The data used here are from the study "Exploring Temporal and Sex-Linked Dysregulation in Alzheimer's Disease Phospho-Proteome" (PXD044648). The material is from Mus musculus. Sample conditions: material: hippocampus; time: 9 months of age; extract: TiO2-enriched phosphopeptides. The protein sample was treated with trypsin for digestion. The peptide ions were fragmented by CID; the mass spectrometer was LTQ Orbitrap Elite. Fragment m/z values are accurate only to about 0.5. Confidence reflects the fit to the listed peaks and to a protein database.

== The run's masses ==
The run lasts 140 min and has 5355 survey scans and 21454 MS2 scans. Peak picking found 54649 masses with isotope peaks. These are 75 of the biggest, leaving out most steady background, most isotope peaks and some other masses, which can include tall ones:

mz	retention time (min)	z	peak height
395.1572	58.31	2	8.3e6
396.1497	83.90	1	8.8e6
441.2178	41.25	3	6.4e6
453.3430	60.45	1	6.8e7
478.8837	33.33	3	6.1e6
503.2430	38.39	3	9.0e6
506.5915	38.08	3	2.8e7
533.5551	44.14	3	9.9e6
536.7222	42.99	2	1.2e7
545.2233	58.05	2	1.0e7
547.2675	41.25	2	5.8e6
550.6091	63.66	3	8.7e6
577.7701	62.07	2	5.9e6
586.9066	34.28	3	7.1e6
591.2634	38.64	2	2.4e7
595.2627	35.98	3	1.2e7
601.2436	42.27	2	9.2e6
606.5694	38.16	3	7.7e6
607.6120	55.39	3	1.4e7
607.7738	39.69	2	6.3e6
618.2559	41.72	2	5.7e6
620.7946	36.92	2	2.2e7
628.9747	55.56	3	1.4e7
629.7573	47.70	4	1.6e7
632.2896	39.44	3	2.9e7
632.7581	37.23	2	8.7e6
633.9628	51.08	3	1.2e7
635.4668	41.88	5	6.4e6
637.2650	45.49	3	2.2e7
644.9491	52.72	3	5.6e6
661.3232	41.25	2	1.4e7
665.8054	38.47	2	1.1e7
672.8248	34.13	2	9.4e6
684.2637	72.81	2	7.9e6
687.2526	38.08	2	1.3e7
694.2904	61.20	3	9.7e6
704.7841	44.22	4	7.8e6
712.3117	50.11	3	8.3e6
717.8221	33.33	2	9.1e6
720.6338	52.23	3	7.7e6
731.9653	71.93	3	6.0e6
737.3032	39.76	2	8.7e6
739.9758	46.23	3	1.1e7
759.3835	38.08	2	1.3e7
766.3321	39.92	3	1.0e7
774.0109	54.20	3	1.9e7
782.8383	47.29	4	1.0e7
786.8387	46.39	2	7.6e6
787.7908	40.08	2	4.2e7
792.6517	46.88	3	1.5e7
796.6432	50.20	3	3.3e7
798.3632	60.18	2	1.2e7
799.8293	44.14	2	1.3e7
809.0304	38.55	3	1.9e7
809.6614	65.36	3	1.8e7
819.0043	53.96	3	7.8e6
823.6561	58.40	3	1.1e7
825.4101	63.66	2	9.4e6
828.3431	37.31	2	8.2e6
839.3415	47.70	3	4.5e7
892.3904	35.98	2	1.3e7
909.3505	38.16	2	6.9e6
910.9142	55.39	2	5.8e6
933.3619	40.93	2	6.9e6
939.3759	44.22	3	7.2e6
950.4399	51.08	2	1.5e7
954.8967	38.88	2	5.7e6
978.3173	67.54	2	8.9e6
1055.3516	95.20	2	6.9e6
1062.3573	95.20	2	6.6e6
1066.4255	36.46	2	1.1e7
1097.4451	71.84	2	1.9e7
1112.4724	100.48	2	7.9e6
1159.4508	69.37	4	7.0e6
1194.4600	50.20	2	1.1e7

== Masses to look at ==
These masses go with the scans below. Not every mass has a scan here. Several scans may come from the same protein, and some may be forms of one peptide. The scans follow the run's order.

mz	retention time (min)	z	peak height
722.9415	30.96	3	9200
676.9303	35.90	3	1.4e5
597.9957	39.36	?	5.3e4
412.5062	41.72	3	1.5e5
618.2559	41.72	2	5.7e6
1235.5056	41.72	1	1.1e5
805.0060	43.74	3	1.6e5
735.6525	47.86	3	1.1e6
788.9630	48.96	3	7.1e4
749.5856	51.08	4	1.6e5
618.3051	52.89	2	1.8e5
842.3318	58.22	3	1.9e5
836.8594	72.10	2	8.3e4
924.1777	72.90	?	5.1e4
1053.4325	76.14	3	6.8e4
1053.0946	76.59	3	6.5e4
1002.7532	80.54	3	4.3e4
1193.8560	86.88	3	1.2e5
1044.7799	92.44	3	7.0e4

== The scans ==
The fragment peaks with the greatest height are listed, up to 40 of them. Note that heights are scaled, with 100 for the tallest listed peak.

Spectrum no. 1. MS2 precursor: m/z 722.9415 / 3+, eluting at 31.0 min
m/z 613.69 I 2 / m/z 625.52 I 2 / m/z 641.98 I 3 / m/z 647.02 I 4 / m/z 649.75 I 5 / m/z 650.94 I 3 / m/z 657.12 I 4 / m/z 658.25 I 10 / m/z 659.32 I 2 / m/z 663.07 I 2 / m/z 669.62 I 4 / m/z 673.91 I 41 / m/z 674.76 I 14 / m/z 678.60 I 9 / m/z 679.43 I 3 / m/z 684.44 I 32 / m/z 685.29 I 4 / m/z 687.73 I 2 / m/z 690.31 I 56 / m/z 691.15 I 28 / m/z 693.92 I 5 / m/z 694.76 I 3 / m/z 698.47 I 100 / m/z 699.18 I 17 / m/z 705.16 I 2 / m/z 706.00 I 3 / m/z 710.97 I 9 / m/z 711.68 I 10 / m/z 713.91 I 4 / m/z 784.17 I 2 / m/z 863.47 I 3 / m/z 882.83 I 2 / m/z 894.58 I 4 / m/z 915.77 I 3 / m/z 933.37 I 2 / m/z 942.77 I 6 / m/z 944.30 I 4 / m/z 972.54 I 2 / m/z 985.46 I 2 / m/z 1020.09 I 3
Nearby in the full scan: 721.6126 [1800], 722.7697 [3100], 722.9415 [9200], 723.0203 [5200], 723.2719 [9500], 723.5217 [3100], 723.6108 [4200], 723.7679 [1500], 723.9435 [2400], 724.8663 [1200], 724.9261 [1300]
Marked peaks: 713.91 = y11²⁺ | 1020.09 = y17²⁺ | 985.46 = b9 | 698.47 = b12²⁺ +S[+79.9663]ED | 690.31 = precursor-H3PO4³⁺
Peptide call: KDDSHSAEDS[+79.9663]EDEKDDHK [35%]; KDDS[+79.9663]HSAEDSEDEKDDHK [30%]; KDDSHS[+79.9663]AEDSEDEKDDHK [15%]

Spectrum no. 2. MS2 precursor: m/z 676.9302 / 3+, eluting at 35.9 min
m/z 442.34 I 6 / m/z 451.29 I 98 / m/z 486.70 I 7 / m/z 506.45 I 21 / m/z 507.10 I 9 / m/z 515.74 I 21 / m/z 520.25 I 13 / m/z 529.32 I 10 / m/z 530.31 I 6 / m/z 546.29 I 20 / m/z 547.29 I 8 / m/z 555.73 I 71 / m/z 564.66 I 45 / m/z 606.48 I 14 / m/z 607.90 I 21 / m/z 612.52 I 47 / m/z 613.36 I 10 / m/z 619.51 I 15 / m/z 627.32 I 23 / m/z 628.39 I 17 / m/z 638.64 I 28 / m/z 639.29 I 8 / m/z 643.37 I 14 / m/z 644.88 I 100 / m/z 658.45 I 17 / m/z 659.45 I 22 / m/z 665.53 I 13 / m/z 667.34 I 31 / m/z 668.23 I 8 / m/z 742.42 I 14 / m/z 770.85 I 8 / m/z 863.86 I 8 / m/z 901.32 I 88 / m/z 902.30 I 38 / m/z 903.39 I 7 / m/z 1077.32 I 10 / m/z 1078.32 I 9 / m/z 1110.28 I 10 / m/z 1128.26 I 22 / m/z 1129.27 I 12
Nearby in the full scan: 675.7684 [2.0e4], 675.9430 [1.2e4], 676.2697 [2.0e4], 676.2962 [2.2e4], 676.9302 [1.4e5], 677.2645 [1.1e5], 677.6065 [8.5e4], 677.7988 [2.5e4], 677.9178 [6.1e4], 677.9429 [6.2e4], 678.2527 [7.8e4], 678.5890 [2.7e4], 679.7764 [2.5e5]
Marked peaks: 546.29 = y6 | 901.32 = y9 +PEE | 451.29 = y9²⁺ | 486.70 = y10²⁺ +A | 529.32 = b9²⁺ | 1128.26 = b10 +A | 564.66 = b10²⁺ | 742.42 = b13²⁺ +PEE | 770.85 = b14²⁺ +G | 442.34 = y9-H2O²⁺ | 520.25 = b9-H2O²⁺ | 1110.28 = b10-H2O | 515.74 = b10-H3PO4²⁺ | 555.73 = b10-H2O²⁺ | 547.29 = y6 isotope | 902.30 = y9 isotope | 1129.27 = b10 isotope
Peptide call: RES[+79.9663]DESGESAPEEGGEGAR [60%]; RESDES[+79.9663]GESAPEEGGEGAR [25%]

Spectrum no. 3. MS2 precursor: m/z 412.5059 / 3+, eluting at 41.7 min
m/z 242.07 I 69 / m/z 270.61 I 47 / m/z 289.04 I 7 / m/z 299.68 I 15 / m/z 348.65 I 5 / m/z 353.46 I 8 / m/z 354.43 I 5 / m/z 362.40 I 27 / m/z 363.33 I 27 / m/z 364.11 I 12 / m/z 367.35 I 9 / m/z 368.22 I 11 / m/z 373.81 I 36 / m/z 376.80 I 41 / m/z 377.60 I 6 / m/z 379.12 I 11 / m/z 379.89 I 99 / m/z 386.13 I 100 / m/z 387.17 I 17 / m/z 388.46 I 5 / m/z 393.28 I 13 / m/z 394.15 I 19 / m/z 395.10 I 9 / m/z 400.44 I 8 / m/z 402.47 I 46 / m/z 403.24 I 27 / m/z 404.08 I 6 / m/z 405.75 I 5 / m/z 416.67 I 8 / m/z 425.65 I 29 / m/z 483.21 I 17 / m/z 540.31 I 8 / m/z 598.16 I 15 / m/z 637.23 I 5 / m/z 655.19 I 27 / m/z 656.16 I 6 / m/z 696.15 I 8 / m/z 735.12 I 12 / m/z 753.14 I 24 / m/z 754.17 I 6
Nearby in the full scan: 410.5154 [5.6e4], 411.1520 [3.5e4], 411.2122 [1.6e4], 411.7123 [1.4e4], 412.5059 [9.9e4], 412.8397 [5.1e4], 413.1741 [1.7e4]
Marked peaks: 289.04 = y3 +GGR | 386.13 = y4 +P | 483.21 = y5 +P | 242.07 = y5²⁺ | 540.31 = y6 +G | 270.61 = y6²⁺ | 696.15 = b7 | 348.65 = b7²⁺ | 753.14 = b8 +G | 598.16 = b7-H3PO4 | 299.68 = b7-H3PO4²⁺ | 655.19 = b8-H3PO4 | 416.67 = b9-H2O²⁺ | 368.22 = b8-H2O²⁺ or y4-H2O | 376.80 = b9-H3PO4²⁺ or b8²⁺ | 425.65 = b9²⁺ or b10-H3PO4²⁺ | 379.89 = precursor-H3PO4³⁺ | 387.17 = y4 isotope | 656.16 = b8-H3PO4 isotope | 754.17 = b8 isotope
Peptide call: GGLS[+79.9663]DGEGPPGGR [99%]

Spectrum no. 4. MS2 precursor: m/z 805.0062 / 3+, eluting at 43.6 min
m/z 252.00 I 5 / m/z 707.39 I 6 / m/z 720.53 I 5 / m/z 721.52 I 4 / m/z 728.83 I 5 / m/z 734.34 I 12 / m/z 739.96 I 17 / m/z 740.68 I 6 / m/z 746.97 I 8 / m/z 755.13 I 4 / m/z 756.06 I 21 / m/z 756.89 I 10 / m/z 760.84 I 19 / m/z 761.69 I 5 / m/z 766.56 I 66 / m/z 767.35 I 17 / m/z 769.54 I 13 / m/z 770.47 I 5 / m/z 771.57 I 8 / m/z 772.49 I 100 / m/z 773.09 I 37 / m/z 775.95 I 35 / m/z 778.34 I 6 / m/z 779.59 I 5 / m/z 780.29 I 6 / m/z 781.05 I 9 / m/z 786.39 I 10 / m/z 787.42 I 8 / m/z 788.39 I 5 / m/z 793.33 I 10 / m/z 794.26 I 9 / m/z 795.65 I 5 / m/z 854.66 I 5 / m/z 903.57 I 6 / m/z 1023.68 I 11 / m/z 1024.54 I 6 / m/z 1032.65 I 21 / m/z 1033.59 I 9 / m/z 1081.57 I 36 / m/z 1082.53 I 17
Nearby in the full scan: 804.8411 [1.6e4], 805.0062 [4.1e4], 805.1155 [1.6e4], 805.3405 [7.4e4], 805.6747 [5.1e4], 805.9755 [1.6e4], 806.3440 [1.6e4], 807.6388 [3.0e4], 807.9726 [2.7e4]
Marked peaks: 786.39 = y9 | 903.57 = y18²⁺ | 1081.57 = y22²⁺ | 252.00 = b2 +NH | 720.53 = y16-H3PO4²⁺ | 854.66 = y18-H3PO4²⁺ | 778.34 = b8-H3PO4 | 769.54 = y16²⁺ or y9-NH3 | 1032.65 = y22-H3PO4²⁺ or y21²⁺ | 772.49 = precursor-H3PO4³⁺
Peptide call: NHPGSDTS[+79.9663]PEAEASS[+79.9663]GGGGVALKK [35%]; NHPGSDTS[+79.9663]PEAEAS[+79.9663]SGGGGVALKK [30%]; NHPGSDT[+79.9663]SPEAEASS[+79.9663]GGGGVALKK [5%]

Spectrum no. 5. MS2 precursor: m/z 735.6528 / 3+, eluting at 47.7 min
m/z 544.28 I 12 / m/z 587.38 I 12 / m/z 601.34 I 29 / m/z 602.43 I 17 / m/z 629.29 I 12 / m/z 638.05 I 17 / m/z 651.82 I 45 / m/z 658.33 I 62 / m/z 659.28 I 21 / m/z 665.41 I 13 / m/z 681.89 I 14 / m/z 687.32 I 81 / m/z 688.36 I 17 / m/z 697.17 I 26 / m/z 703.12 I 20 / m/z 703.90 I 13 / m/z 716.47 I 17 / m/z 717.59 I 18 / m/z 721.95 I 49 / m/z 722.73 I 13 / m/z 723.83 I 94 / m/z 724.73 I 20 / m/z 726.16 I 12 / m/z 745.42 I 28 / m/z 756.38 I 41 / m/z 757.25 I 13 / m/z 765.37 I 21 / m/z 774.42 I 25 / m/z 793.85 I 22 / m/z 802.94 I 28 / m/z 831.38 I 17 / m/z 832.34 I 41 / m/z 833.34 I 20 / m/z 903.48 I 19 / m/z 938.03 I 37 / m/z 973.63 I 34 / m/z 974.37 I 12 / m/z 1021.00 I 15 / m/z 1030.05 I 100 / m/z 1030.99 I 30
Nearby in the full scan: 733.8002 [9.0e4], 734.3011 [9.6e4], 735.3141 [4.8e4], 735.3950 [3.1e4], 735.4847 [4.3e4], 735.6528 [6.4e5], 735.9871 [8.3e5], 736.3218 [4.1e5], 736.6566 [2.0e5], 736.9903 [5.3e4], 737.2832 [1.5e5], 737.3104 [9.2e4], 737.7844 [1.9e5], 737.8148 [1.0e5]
Marked peaks: 544.28 = y6 | 601.34 = y7 +G | 658.33 = y8 +G | 745.42 = y9 +S | 832.34 = y10 +S | 903.48 = y11 +A | 665.41 = y15²⁺ | 587.38 = b11²⁺ | 651.82 = b12²⁺ +E | 687.32 = b13²⁺ +A | 774.42 = b15²⁺ +SS | 802.94 = b16²⁺ +G | 831.38 = b17²⁺ +G | 938.03 = b20²⁺ +GGV | 973.63 = b21²⁺ +A | 1030.05 = b22²⁺ +L | 681.89 = b14-H3PO4²⁺ | 721.95 = b14-H2O²⁺ | 765.37 = b15-H2O²⁺ | 793.85 = b16-H2O²⁺ | 1021.00 = b22-H2O²⁺ | 703.12 = precursor-H3PO4³⁺ | 659.28 = y8 isotope | 833.34 = y10 isotope
Peptide call: NHPGSDTS[+79.9663]PEAEASSGGGGVALK [65%]; NHPGS[+79.9663]DTSPEAEASSGGGGVALK [25%]; NHPGSDT[+79.9663]SPEAEASSGGGGVALK [10%]

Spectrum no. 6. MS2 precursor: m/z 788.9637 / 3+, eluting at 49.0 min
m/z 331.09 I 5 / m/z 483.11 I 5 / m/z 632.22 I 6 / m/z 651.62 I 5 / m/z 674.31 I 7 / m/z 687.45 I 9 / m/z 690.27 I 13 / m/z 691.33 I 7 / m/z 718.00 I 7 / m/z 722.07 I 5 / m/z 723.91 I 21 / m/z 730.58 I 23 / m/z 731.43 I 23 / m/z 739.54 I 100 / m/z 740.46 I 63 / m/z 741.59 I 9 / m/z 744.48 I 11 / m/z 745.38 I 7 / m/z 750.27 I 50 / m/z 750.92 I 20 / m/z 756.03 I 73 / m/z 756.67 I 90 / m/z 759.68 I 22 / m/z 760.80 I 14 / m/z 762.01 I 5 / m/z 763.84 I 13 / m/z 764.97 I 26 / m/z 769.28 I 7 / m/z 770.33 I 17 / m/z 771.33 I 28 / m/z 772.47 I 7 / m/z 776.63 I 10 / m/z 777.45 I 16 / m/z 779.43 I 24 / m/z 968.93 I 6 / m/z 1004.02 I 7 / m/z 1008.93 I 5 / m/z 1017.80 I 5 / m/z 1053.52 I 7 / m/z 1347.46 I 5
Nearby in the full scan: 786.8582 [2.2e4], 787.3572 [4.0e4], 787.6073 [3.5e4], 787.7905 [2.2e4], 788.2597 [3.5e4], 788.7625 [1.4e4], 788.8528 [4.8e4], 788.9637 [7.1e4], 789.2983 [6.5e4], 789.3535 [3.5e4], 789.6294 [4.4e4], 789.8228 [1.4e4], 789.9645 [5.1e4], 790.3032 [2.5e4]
Marked peaks: 632.22 = y13²⁺ | 750.92 = y22³⁺ | 651.62 = b12²⁺ | 687.45 = b13²⁺ +A | 1017.80 = b20²⁺ | 1053.52 = b21²⁺ +A | 483.11 = y11-H3PO4²⁺ | 722.07 = b14-H3PO4²⁺ | 968.93 = b20-H3PO4²⁺ | 756.67 = precursor-H3PO4³⁺
Peptide call: NHPGSDTS[+79.9663]PEAEAS[+79.9663]S[+79.9663]GGGGVALK [55%]; NHPGS[+79.9663]DTSPEAEAS[+79.9663]S[+79.9663]GGGGVALK [20%]

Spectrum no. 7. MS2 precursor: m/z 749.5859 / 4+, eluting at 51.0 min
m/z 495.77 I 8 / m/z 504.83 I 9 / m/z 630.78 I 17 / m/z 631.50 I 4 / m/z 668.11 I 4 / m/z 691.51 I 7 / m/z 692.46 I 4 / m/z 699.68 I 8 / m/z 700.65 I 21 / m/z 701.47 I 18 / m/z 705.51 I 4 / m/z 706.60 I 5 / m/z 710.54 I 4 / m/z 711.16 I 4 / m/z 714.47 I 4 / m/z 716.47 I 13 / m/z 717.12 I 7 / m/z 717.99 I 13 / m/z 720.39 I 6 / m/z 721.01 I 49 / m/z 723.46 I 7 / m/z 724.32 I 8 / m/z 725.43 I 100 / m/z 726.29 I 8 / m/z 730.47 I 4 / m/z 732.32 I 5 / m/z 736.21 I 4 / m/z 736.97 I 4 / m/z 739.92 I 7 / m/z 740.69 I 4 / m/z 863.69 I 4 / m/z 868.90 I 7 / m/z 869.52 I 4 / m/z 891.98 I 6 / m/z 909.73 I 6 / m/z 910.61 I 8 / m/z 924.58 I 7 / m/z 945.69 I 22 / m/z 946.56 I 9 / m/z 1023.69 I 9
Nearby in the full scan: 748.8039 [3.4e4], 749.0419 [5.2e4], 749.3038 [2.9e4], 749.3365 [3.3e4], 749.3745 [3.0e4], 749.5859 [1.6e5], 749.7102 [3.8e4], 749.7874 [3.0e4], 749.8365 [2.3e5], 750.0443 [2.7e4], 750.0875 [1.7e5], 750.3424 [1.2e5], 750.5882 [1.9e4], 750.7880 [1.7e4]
Marked peaks: 717.99 = y12²⁺ | 945.69 = y16²⁺ | 630.78 = y16³⁺ | 504.83 = b9-H3PO4²⁺ | 732.32 = b13-H3PO4²⁺ | 725.43 = precursor-H3PO4⁴⁺
Peptide call: SHS[+79.9663]PTHT[+79.9663]PTPETKPPTEDELHQQIK [25%]; SHS[+79.9663]PTHTPT[+79.9663]PETKPPTEDELHQQIK [20%]; S[+79.9663]HS[+79.9663]PTHTPTPETKPPTEDELHQQIK [15%]; S[+79.9663]HSPTHT[+79.9663]PTPETKPPTEDELHQQIK [10%]

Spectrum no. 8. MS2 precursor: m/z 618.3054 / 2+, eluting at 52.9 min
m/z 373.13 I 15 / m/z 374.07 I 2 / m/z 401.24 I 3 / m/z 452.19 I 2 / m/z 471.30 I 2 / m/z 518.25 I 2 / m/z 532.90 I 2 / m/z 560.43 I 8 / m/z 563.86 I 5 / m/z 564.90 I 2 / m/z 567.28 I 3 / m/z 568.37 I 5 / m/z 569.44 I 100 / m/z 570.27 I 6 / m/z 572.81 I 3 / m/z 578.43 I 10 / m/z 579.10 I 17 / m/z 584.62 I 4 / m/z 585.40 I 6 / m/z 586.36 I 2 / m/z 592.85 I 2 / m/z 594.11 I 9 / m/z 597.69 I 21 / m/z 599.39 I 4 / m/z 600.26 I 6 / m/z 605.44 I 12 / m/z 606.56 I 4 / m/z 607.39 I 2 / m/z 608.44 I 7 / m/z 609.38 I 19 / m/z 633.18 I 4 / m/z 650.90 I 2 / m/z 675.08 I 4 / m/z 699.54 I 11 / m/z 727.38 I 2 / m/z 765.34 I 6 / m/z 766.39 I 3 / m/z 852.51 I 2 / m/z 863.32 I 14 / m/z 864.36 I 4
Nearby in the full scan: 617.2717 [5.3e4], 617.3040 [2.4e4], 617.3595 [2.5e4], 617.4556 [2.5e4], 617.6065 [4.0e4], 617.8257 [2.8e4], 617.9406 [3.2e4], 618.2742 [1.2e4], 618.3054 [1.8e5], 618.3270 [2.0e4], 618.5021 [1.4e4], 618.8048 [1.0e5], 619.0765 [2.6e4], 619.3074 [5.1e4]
Marked peaks: 373.13 = y3 +PEK | 863.32 = b7 | 471.30 = y4-NH3 | 567.28 = y5-H2O | 452.19 = b4-H2O | 633.18 = b5-H2O | 765.34 = b7-H3PO4 | 569.44 = precursor-H3PO4²⁺ | 609.38 = precursor-H2O²⁺ | 374.07 = y3 isotope | 864.36 = b7 isotope
Peptide call: RLSLT[+79.9663]PDPEK [60%]; RLS[+79.9663]LTPDPEK [30%]

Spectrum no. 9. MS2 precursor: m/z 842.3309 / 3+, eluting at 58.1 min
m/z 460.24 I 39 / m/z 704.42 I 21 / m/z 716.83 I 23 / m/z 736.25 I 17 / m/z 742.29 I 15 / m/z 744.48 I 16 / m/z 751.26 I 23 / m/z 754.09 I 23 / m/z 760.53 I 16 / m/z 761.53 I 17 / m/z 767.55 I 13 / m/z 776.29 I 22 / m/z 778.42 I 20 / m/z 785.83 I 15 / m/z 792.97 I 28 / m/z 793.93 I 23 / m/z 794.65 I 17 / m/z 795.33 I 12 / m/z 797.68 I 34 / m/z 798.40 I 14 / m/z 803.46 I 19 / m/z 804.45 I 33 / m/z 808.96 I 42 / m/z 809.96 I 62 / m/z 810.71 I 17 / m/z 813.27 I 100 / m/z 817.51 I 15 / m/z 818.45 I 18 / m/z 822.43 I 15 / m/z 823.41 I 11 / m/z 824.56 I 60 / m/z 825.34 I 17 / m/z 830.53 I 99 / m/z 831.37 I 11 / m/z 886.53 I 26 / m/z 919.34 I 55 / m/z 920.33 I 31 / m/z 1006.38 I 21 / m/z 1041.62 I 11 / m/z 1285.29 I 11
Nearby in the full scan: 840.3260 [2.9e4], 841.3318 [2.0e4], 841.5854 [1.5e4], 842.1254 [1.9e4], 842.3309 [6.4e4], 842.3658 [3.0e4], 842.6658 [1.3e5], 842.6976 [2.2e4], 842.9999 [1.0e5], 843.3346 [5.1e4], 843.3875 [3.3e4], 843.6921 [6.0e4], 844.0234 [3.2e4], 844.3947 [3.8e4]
Marked peaks: 751.26 = y7 | 822.43 = y8 +A | 919.34 = y9 +P | 1006.38 = y10 +S | 778.42 = y15²⁺ | 886.53 = y17²⁺ +SE | 754.09 = b6 | 1285.29 = b11 | 716.83 = b12²⁺ +F | 760.53 = b13²⁺ +S | 736.25 = b6-H2O | 803.46 = b15-H3PO4²⁺ | 460.24 = y9²⁺ or b4-H3PO4 | 809.96 = precursor-H3PO4³⁺ | 920.33 = y9 isotope
Peptide call: ETC[+57.0215]S[+79.9663]PVSEGEEFSSPATNTC[+57.0215]GAK [80%]; ET[+79.9663]C[+57.0215]SPVSEGEEFSSPATNTC[+57.0215]GAK [10%]

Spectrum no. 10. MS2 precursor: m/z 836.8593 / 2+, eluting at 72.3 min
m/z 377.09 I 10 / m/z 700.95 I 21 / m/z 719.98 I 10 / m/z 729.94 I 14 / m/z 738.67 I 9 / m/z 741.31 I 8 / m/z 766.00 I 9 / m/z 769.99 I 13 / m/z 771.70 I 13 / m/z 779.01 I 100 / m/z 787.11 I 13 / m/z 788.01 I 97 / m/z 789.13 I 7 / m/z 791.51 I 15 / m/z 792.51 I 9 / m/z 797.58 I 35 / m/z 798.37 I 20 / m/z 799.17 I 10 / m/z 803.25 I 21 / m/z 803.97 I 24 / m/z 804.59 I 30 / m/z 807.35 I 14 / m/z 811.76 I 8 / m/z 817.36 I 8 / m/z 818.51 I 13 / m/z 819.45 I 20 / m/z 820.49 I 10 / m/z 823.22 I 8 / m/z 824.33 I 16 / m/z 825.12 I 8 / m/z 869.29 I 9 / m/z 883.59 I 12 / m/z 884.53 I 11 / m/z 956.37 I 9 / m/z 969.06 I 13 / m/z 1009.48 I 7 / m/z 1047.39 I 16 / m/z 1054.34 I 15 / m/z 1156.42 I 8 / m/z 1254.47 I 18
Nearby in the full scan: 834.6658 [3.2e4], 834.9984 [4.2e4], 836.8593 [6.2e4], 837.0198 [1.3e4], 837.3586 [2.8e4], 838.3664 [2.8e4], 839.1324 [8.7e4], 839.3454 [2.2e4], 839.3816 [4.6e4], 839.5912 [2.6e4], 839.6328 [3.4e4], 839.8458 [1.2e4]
Marked peaks: 377.09 = y3 +TEK | 1054.34 = y8 | 1254.47 = y10 +SL | 719.98 = y12²⁺ +AL | 741.31 = y6-NH3 | 869.29 = y7-H2O | 956.37 = y8-H3PO4 | 1156.42 = y10-H3PO4 | 817.36 = b8-H3PO4 | 788.01 = precursor-H3PO4²⁺
Peptide call: YAALSLS[+79.9663]ETS[+79.9663]LTEK [30%]; YAALSLSET[+79.9663]S[+79.9663]LTEK [20%]; YAALSLS[+79.9663]ET[+79.9663]SLTEK [10%]; YAALS[+79.9663]LSETS[+79.9663]LTEK [10%]

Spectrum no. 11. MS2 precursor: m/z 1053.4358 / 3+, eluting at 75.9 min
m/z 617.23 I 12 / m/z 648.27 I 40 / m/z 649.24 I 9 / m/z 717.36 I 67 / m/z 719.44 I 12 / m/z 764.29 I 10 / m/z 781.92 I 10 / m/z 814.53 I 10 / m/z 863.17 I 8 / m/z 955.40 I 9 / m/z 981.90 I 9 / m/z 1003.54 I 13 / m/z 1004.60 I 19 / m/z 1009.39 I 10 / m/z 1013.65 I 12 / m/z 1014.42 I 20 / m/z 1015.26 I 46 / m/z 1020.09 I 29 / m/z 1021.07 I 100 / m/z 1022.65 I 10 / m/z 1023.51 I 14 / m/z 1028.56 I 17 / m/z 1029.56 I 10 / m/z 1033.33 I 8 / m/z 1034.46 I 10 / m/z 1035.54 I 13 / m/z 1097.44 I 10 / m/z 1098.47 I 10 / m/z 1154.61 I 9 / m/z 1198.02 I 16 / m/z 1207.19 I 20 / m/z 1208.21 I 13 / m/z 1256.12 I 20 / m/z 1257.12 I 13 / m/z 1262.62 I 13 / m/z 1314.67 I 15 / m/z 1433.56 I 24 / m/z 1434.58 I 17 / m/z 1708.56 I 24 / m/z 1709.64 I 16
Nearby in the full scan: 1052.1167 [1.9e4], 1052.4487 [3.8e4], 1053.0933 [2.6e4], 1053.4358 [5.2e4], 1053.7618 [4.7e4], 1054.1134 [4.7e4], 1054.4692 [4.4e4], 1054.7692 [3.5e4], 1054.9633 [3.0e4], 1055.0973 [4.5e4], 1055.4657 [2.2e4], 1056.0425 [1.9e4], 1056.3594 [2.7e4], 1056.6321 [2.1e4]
Marked peaks: 648.27 = y5 | 719.44 = y6 +A | 1433.56 = y12 | 717.36 = y12²⁺ | 781.92 = y13²⁺ +E | 1022.65 = y17²⁺ | 1015.26 = b8 | 1256.12 = b21²⁺ | 1097.44 = b9-NH3 | 814.53 = b14-H3PO4²⁺ | 863.17 = b15-H3PO4²⁺ or b14²⁺ | 1021.07 = precursor-H3PO4³⁺ | 649.24 = y5 isotope | 1434.58 = y12 isotope
Peptide call: QREMLLEDVGS[+79.9663]EEEPEEDDEAPFQEK [90%]

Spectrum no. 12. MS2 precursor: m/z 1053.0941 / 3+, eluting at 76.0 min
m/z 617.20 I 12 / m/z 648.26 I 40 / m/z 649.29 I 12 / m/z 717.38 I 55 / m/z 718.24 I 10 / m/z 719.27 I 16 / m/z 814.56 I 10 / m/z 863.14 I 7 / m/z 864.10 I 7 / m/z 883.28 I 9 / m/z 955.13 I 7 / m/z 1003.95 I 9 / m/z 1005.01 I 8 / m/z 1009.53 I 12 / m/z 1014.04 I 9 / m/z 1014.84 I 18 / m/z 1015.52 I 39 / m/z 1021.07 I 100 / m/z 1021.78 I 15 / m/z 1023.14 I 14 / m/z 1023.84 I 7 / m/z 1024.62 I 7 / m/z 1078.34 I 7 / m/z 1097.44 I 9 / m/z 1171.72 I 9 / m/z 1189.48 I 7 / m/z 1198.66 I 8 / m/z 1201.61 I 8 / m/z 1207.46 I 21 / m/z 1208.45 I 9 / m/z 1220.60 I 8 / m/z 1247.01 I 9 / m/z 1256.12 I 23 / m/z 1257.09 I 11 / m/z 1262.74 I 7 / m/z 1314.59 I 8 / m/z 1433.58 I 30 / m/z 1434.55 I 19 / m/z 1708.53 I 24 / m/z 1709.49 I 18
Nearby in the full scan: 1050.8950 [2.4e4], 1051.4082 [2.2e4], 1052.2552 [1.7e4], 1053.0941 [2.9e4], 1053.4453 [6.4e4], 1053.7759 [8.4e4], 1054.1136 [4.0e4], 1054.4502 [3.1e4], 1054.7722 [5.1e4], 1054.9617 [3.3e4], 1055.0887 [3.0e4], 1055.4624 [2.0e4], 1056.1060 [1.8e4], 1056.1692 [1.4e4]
Compared with scan 11, the neutral mass is about 1.03 Da lighter. The peaks in common include that scan's y5, y6, y12, y12²⁺ and y17²⁺.
Marked peaks: 648.26 = y5 | 719.27 = y6 +A | 1078.34 = y9 +DDE | 1207.46 = y10 +E | 1433.58 = y12 +PE | 717.38 = y12²⁺ | 1023.14 = y17²⁺ | 863.14 = b14²⁺ | 1189.48 = y10-H2O | 1014.04 = y17-H2O²⁺ | 1023.84 = y18-H3PO4²⁺ | 649.29 = y5 isotope | 1208.45 = y10 isotope | 1434.55 = y12 isotope
Peptide call: [-17.0265]-QREM[+15.9949]LLEDVGS[+79.9663]EEEPEEDDEAPFQEK [90%]

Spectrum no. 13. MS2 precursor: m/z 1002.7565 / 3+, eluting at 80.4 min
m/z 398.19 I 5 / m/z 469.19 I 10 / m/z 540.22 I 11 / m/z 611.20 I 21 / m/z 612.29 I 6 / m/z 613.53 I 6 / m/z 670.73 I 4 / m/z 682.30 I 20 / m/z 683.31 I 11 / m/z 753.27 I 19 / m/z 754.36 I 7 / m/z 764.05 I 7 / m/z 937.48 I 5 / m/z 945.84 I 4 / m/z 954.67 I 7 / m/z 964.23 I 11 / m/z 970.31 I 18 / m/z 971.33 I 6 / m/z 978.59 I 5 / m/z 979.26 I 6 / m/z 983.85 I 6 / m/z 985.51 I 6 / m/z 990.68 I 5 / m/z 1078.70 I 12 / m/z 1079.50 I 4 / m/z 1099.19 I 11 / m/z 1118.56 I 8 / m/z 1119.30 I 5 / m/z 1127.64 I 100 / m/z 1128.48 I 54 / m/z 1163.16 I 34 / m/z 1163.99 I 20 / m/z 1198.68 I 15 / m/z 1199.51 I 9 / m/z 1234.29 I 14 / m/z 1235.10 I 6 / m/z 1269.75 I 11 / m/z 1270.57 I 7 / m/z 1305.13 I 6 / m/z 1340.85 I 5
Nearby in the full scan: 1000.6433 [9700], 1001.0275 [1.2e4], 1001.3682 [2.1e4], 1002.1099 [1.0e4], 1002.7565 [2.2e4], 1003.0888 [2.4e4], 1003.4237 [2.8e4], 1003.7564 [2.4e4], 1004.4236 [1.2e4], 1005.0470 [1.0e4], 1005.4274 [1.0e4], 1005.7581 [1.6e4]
Marked peaks: 670.73 = y11²⁺ | 1099.19 = y18²⁺ | 1127.64 = y19²⁺ +G | 1163.16 = y20²⁺ +A | 1198.68 = y21²⁺ +A | 1234.29 = y22²⁺ +A | 1269.75 = y23²⁺ +A | 1305.13 = y24²⁺ +A | 398.19 = b5 | 469.19 = b6 +A | 540.22 = b7 +A | 611.20 = b8 +A | 682.30 = b9 +A | 753.27 = b10 +A | 1078.70 = y19-H3PO4²⁺ | 1118.56 = y19-H2O²⁺ | 970.31 = precursor-H3PO4³⁺ | 612.29 = b8 isotope | 683.31 = b9 isotope | 754.36 = b10 isotope
Peptide call: [+42.0106]-AAAAAAAAAAGDS[+79.9663]DSWDADTFSM[+15.9949]EDPVRK [65%]; [+42.0106]-AAAAAAAAAAGDSDS[+79.9663]WDADTFSM[+15.9949]EDPVRK [20%]

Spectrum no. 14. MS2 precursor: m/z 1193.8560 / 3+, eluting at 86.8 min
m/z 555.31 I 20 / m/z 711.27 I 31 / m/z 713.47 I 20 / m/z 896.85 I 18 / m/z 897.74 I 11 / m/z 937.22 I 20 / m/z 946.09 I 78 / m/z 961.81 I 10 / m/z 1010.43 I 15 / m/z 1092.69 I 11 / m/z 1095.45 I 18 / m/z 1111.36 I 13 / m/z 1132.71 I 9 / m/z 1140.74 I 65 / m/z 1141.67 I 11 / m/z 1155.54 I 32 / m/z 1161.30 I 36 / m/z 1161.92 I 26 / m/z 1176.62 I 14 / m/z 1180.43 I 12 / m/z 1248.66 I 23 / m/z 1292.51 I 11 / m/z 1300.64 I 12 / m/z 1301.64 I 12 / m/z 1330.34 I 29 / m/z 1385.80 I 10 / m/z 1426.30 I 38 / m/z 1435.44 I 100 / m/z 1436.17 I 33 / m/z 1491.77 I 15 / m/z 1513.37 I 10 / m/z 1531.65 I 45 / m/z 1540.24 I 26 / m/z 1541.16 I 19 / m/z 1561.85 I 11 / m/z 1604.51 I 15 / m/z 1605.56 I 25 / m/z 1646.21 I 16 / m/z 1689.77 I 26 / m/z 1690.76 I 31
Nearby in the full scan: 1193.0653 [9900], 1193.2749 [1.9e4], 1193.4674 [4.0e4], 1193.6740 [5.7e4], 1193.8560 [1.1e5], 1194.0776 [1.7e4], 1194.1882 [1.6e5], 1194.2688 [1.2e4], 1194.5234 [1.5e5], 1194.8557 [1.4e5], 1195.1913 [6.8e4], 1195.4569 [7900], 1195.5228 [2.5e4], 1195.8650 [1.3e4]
Marked peaks: 555.31 = y4 | 713.47 = y6 +GT | 1292.51 = y11 | 946.09 = y17²⁺ | 1140.74 = y20²⁺ +PYE | 1248.66 = y22²⁺ +DT | 1330.34 = y23²⁺ +Y | 1435.44 = y25²⁺ +PL | 1491.77 = y26²⁺ +L | 1540.24 = y27²⁺ +P | 1604.51 = y28²⁺ +Q | 711.27 = b7 | 1300.64 = b12 | 1689.77 = b15 +PYE | 1513.37 = b28²⁺ | 1561.85 = b29²⁺ +P | 896.85 = y17-H3PO4²⁺ | 1426.30 = y25-H2O²⁺ | 1605.56 = b30-H3PO4²⁺ | 1010.43 = y18²⁺ or y9-H2O | 1161.30 = precursor-H3PO4³⁺ | 1301.64 = b12 isotope | 1690.76 = b15 isotope
Peptide call: ETAAQPLPLYDTPYEPEDEGAS[+79.9663]PEGEGTPWPR [85%]

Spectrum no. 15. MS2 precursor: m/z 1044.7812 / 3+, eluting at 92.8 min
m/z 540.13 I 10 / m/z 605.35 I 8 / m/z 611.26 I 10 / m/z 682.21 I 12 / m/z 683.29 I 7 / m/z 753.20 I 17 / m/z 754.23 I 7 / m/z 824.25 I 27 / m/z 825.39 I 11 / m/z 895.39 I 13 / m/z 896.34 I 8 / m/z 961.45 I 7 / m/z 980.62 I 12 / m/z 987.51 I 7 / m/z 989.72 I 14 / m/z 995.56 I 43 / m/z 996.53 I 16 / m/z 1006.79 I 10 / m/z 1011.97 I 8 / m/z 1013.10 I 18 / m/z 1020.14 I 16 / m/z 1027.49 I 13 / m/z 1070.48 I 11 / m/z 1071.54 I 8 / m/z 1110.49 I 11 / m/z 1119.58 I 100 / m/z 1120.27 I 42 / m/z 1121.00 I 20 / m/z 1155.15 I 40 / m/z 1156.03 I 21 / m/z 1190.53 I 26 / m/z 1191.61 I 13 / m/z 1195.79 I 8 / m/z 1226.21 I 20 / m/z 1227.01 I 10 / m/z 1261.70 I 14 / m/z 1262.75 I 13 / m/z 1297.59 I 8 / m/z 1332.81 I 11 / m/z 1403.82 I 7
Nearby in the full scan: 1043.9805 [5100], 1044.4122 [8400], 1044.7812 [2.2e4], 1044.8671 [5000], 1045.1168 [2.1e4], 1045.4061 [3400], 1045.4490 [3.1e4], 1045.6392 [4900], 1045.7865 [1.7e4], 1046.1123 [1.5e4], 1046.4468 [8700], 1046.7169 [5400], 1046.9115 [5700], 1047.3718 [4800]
Marked peaks: 961.45 = y8 | 605.35 = y10²⁺ +TF | 989.72 = y16²⁺ | 1119.58 = y19²⁺ +GDS | 1155.15 = y20²⁺ +A | 1190.53 = y21²⁺ +A | 1226.21 = y22²⁺ +A | 1261.70 = y23²⁺ +A | 1332.81 = y25²⁺ +AA | 1403.82 = y27²⁺ +AA | 540.13 = b7 | 611.26 = b8 +A | 682.21 = b9 +A | 753.20 = b10 +A | 824.25 = b11 +A | 895.39 = b12 +A | 1013.10 = b22²⁺ | 1195.79 = b25²⁺ +FSM | 1070.48 = y19-H3PO4²⁺ | 1110.49 = y19-H2O²⁺ | 1121.00 = b24-H2O²⁺ | 1011.97 = precursor-H3PO4³⁺ | 754.23 = b10 isotope | 825.39 = b11 isotope | 896.34 = b12 isotope
Peptide call: [+42.0106]-AAAAAAAAAAAAGDSDS[+79.9663]WDADTFSMEDPVRK [45%]; [+42.0106]-AAAAAAAAAAAAGDS[+79.9663]DSWDADTFSMEDPVRK [25%]; [+42.0106]-AAAAAAAAAAAAGDSDSWDADTFS[+79.9663]MEDPVRK [10%]; [+42.0106]-AAAAAAAAAAAAGDSDSWDADT[+79.9663]FSMEDPVRK [10%]

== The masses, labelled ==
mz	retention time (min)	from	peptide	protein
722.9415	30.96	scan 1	KDDSHSAEDS[+79.9663]EDEKDDHK (only a guess)	Nucks1, if the peptide is right
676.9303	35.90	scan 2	RES[+79.9663]DESGESAPEEGGEGAR (site uncertain)	Atg9a
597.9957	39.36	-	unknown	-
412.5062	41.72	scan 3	GGLS[+79.9663]DGEGPPGGR	Sv2a
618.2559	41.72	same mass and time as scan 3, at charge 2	GGLS[+79.9663]DGEGPPGGR	Sv2a
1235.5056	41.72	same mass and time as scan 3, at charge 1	GGLS[+79.9663]DGEGPPGGR	Sv2a
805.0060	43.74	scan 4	NHPGSDTS[+79.9663]PEAEASS[+79.9663]GGGGVALKK (only a guess)	Slc7a8, if the peptide is right
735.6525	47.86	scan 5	NHPGSDTS[+79.9663]PEAEASSGGGGVALK (site uncertain)	Slc7a8
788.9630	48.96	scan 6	NHPGSDTS[+79.9663]PEAEAS[+79.9663]S[+79.9663]GGGGVALK (uncertain)	Slc7a8, if the peptide is right
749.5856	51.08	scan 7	SHS[+79.9663]PTHT[+79.9663]PTPETKPPTEDELHQQIK (only a guess)	Rgs7, if the peptide is right
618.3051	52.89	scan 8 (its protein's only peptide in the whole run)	RLSLT[+79.9663]PDPEK (site uncertain)	Fkbp15 (rests on one peptide)
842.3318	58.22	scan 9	ETC[+57.0215]S[+79.9663]PVSEGEEFSSPATNTC[+57.0215]GAK (site uncertain)	Slc7a14
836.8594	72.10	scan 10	YAALSLS[+79.9663]ETS[+79.9663]LTEK (only a guess)	Ajm1, if the peptide is right
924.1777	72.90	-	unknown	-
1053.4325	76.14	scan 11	QREMLLEDVGS[+79.9663]EEEPEEDDEAPFQEK	Nucks1
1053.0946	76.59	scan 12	[-17.0265]-QREM[+15.9949]LLEDVGS[+79.9663]EEEPEEDDEAPFQEK	Nucks1
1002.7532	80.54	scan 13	[+42.0106]-AAAAAAAAAAGDS[+79.9663]DSWDADTFSM[+15.9949]EDPVRK (site uncertain)	Eif3j2 (or a close relative)
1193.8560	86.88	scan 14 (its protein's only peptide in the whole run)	ETAAQPLPLYDTPYEPEDEGAS[+79.9663]PEGEGTPWPR	Shf (rests on one peptide)
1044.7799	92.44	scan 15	[+42.0106]-AAAAAAAAAAAAGDSDS[+79.9663]WDADTFSMEDPVRK (site uncertain)	Eif3j2

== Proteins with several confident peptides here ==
- Scans 13 and 15: 2 peptides of Eukaryotic translation initiation factor 3 subunit J-B (Eif3j2, Q66JS6). These scans cover residues 2-32 of its 263 residues. 1 of the peptides could also come from a close relative.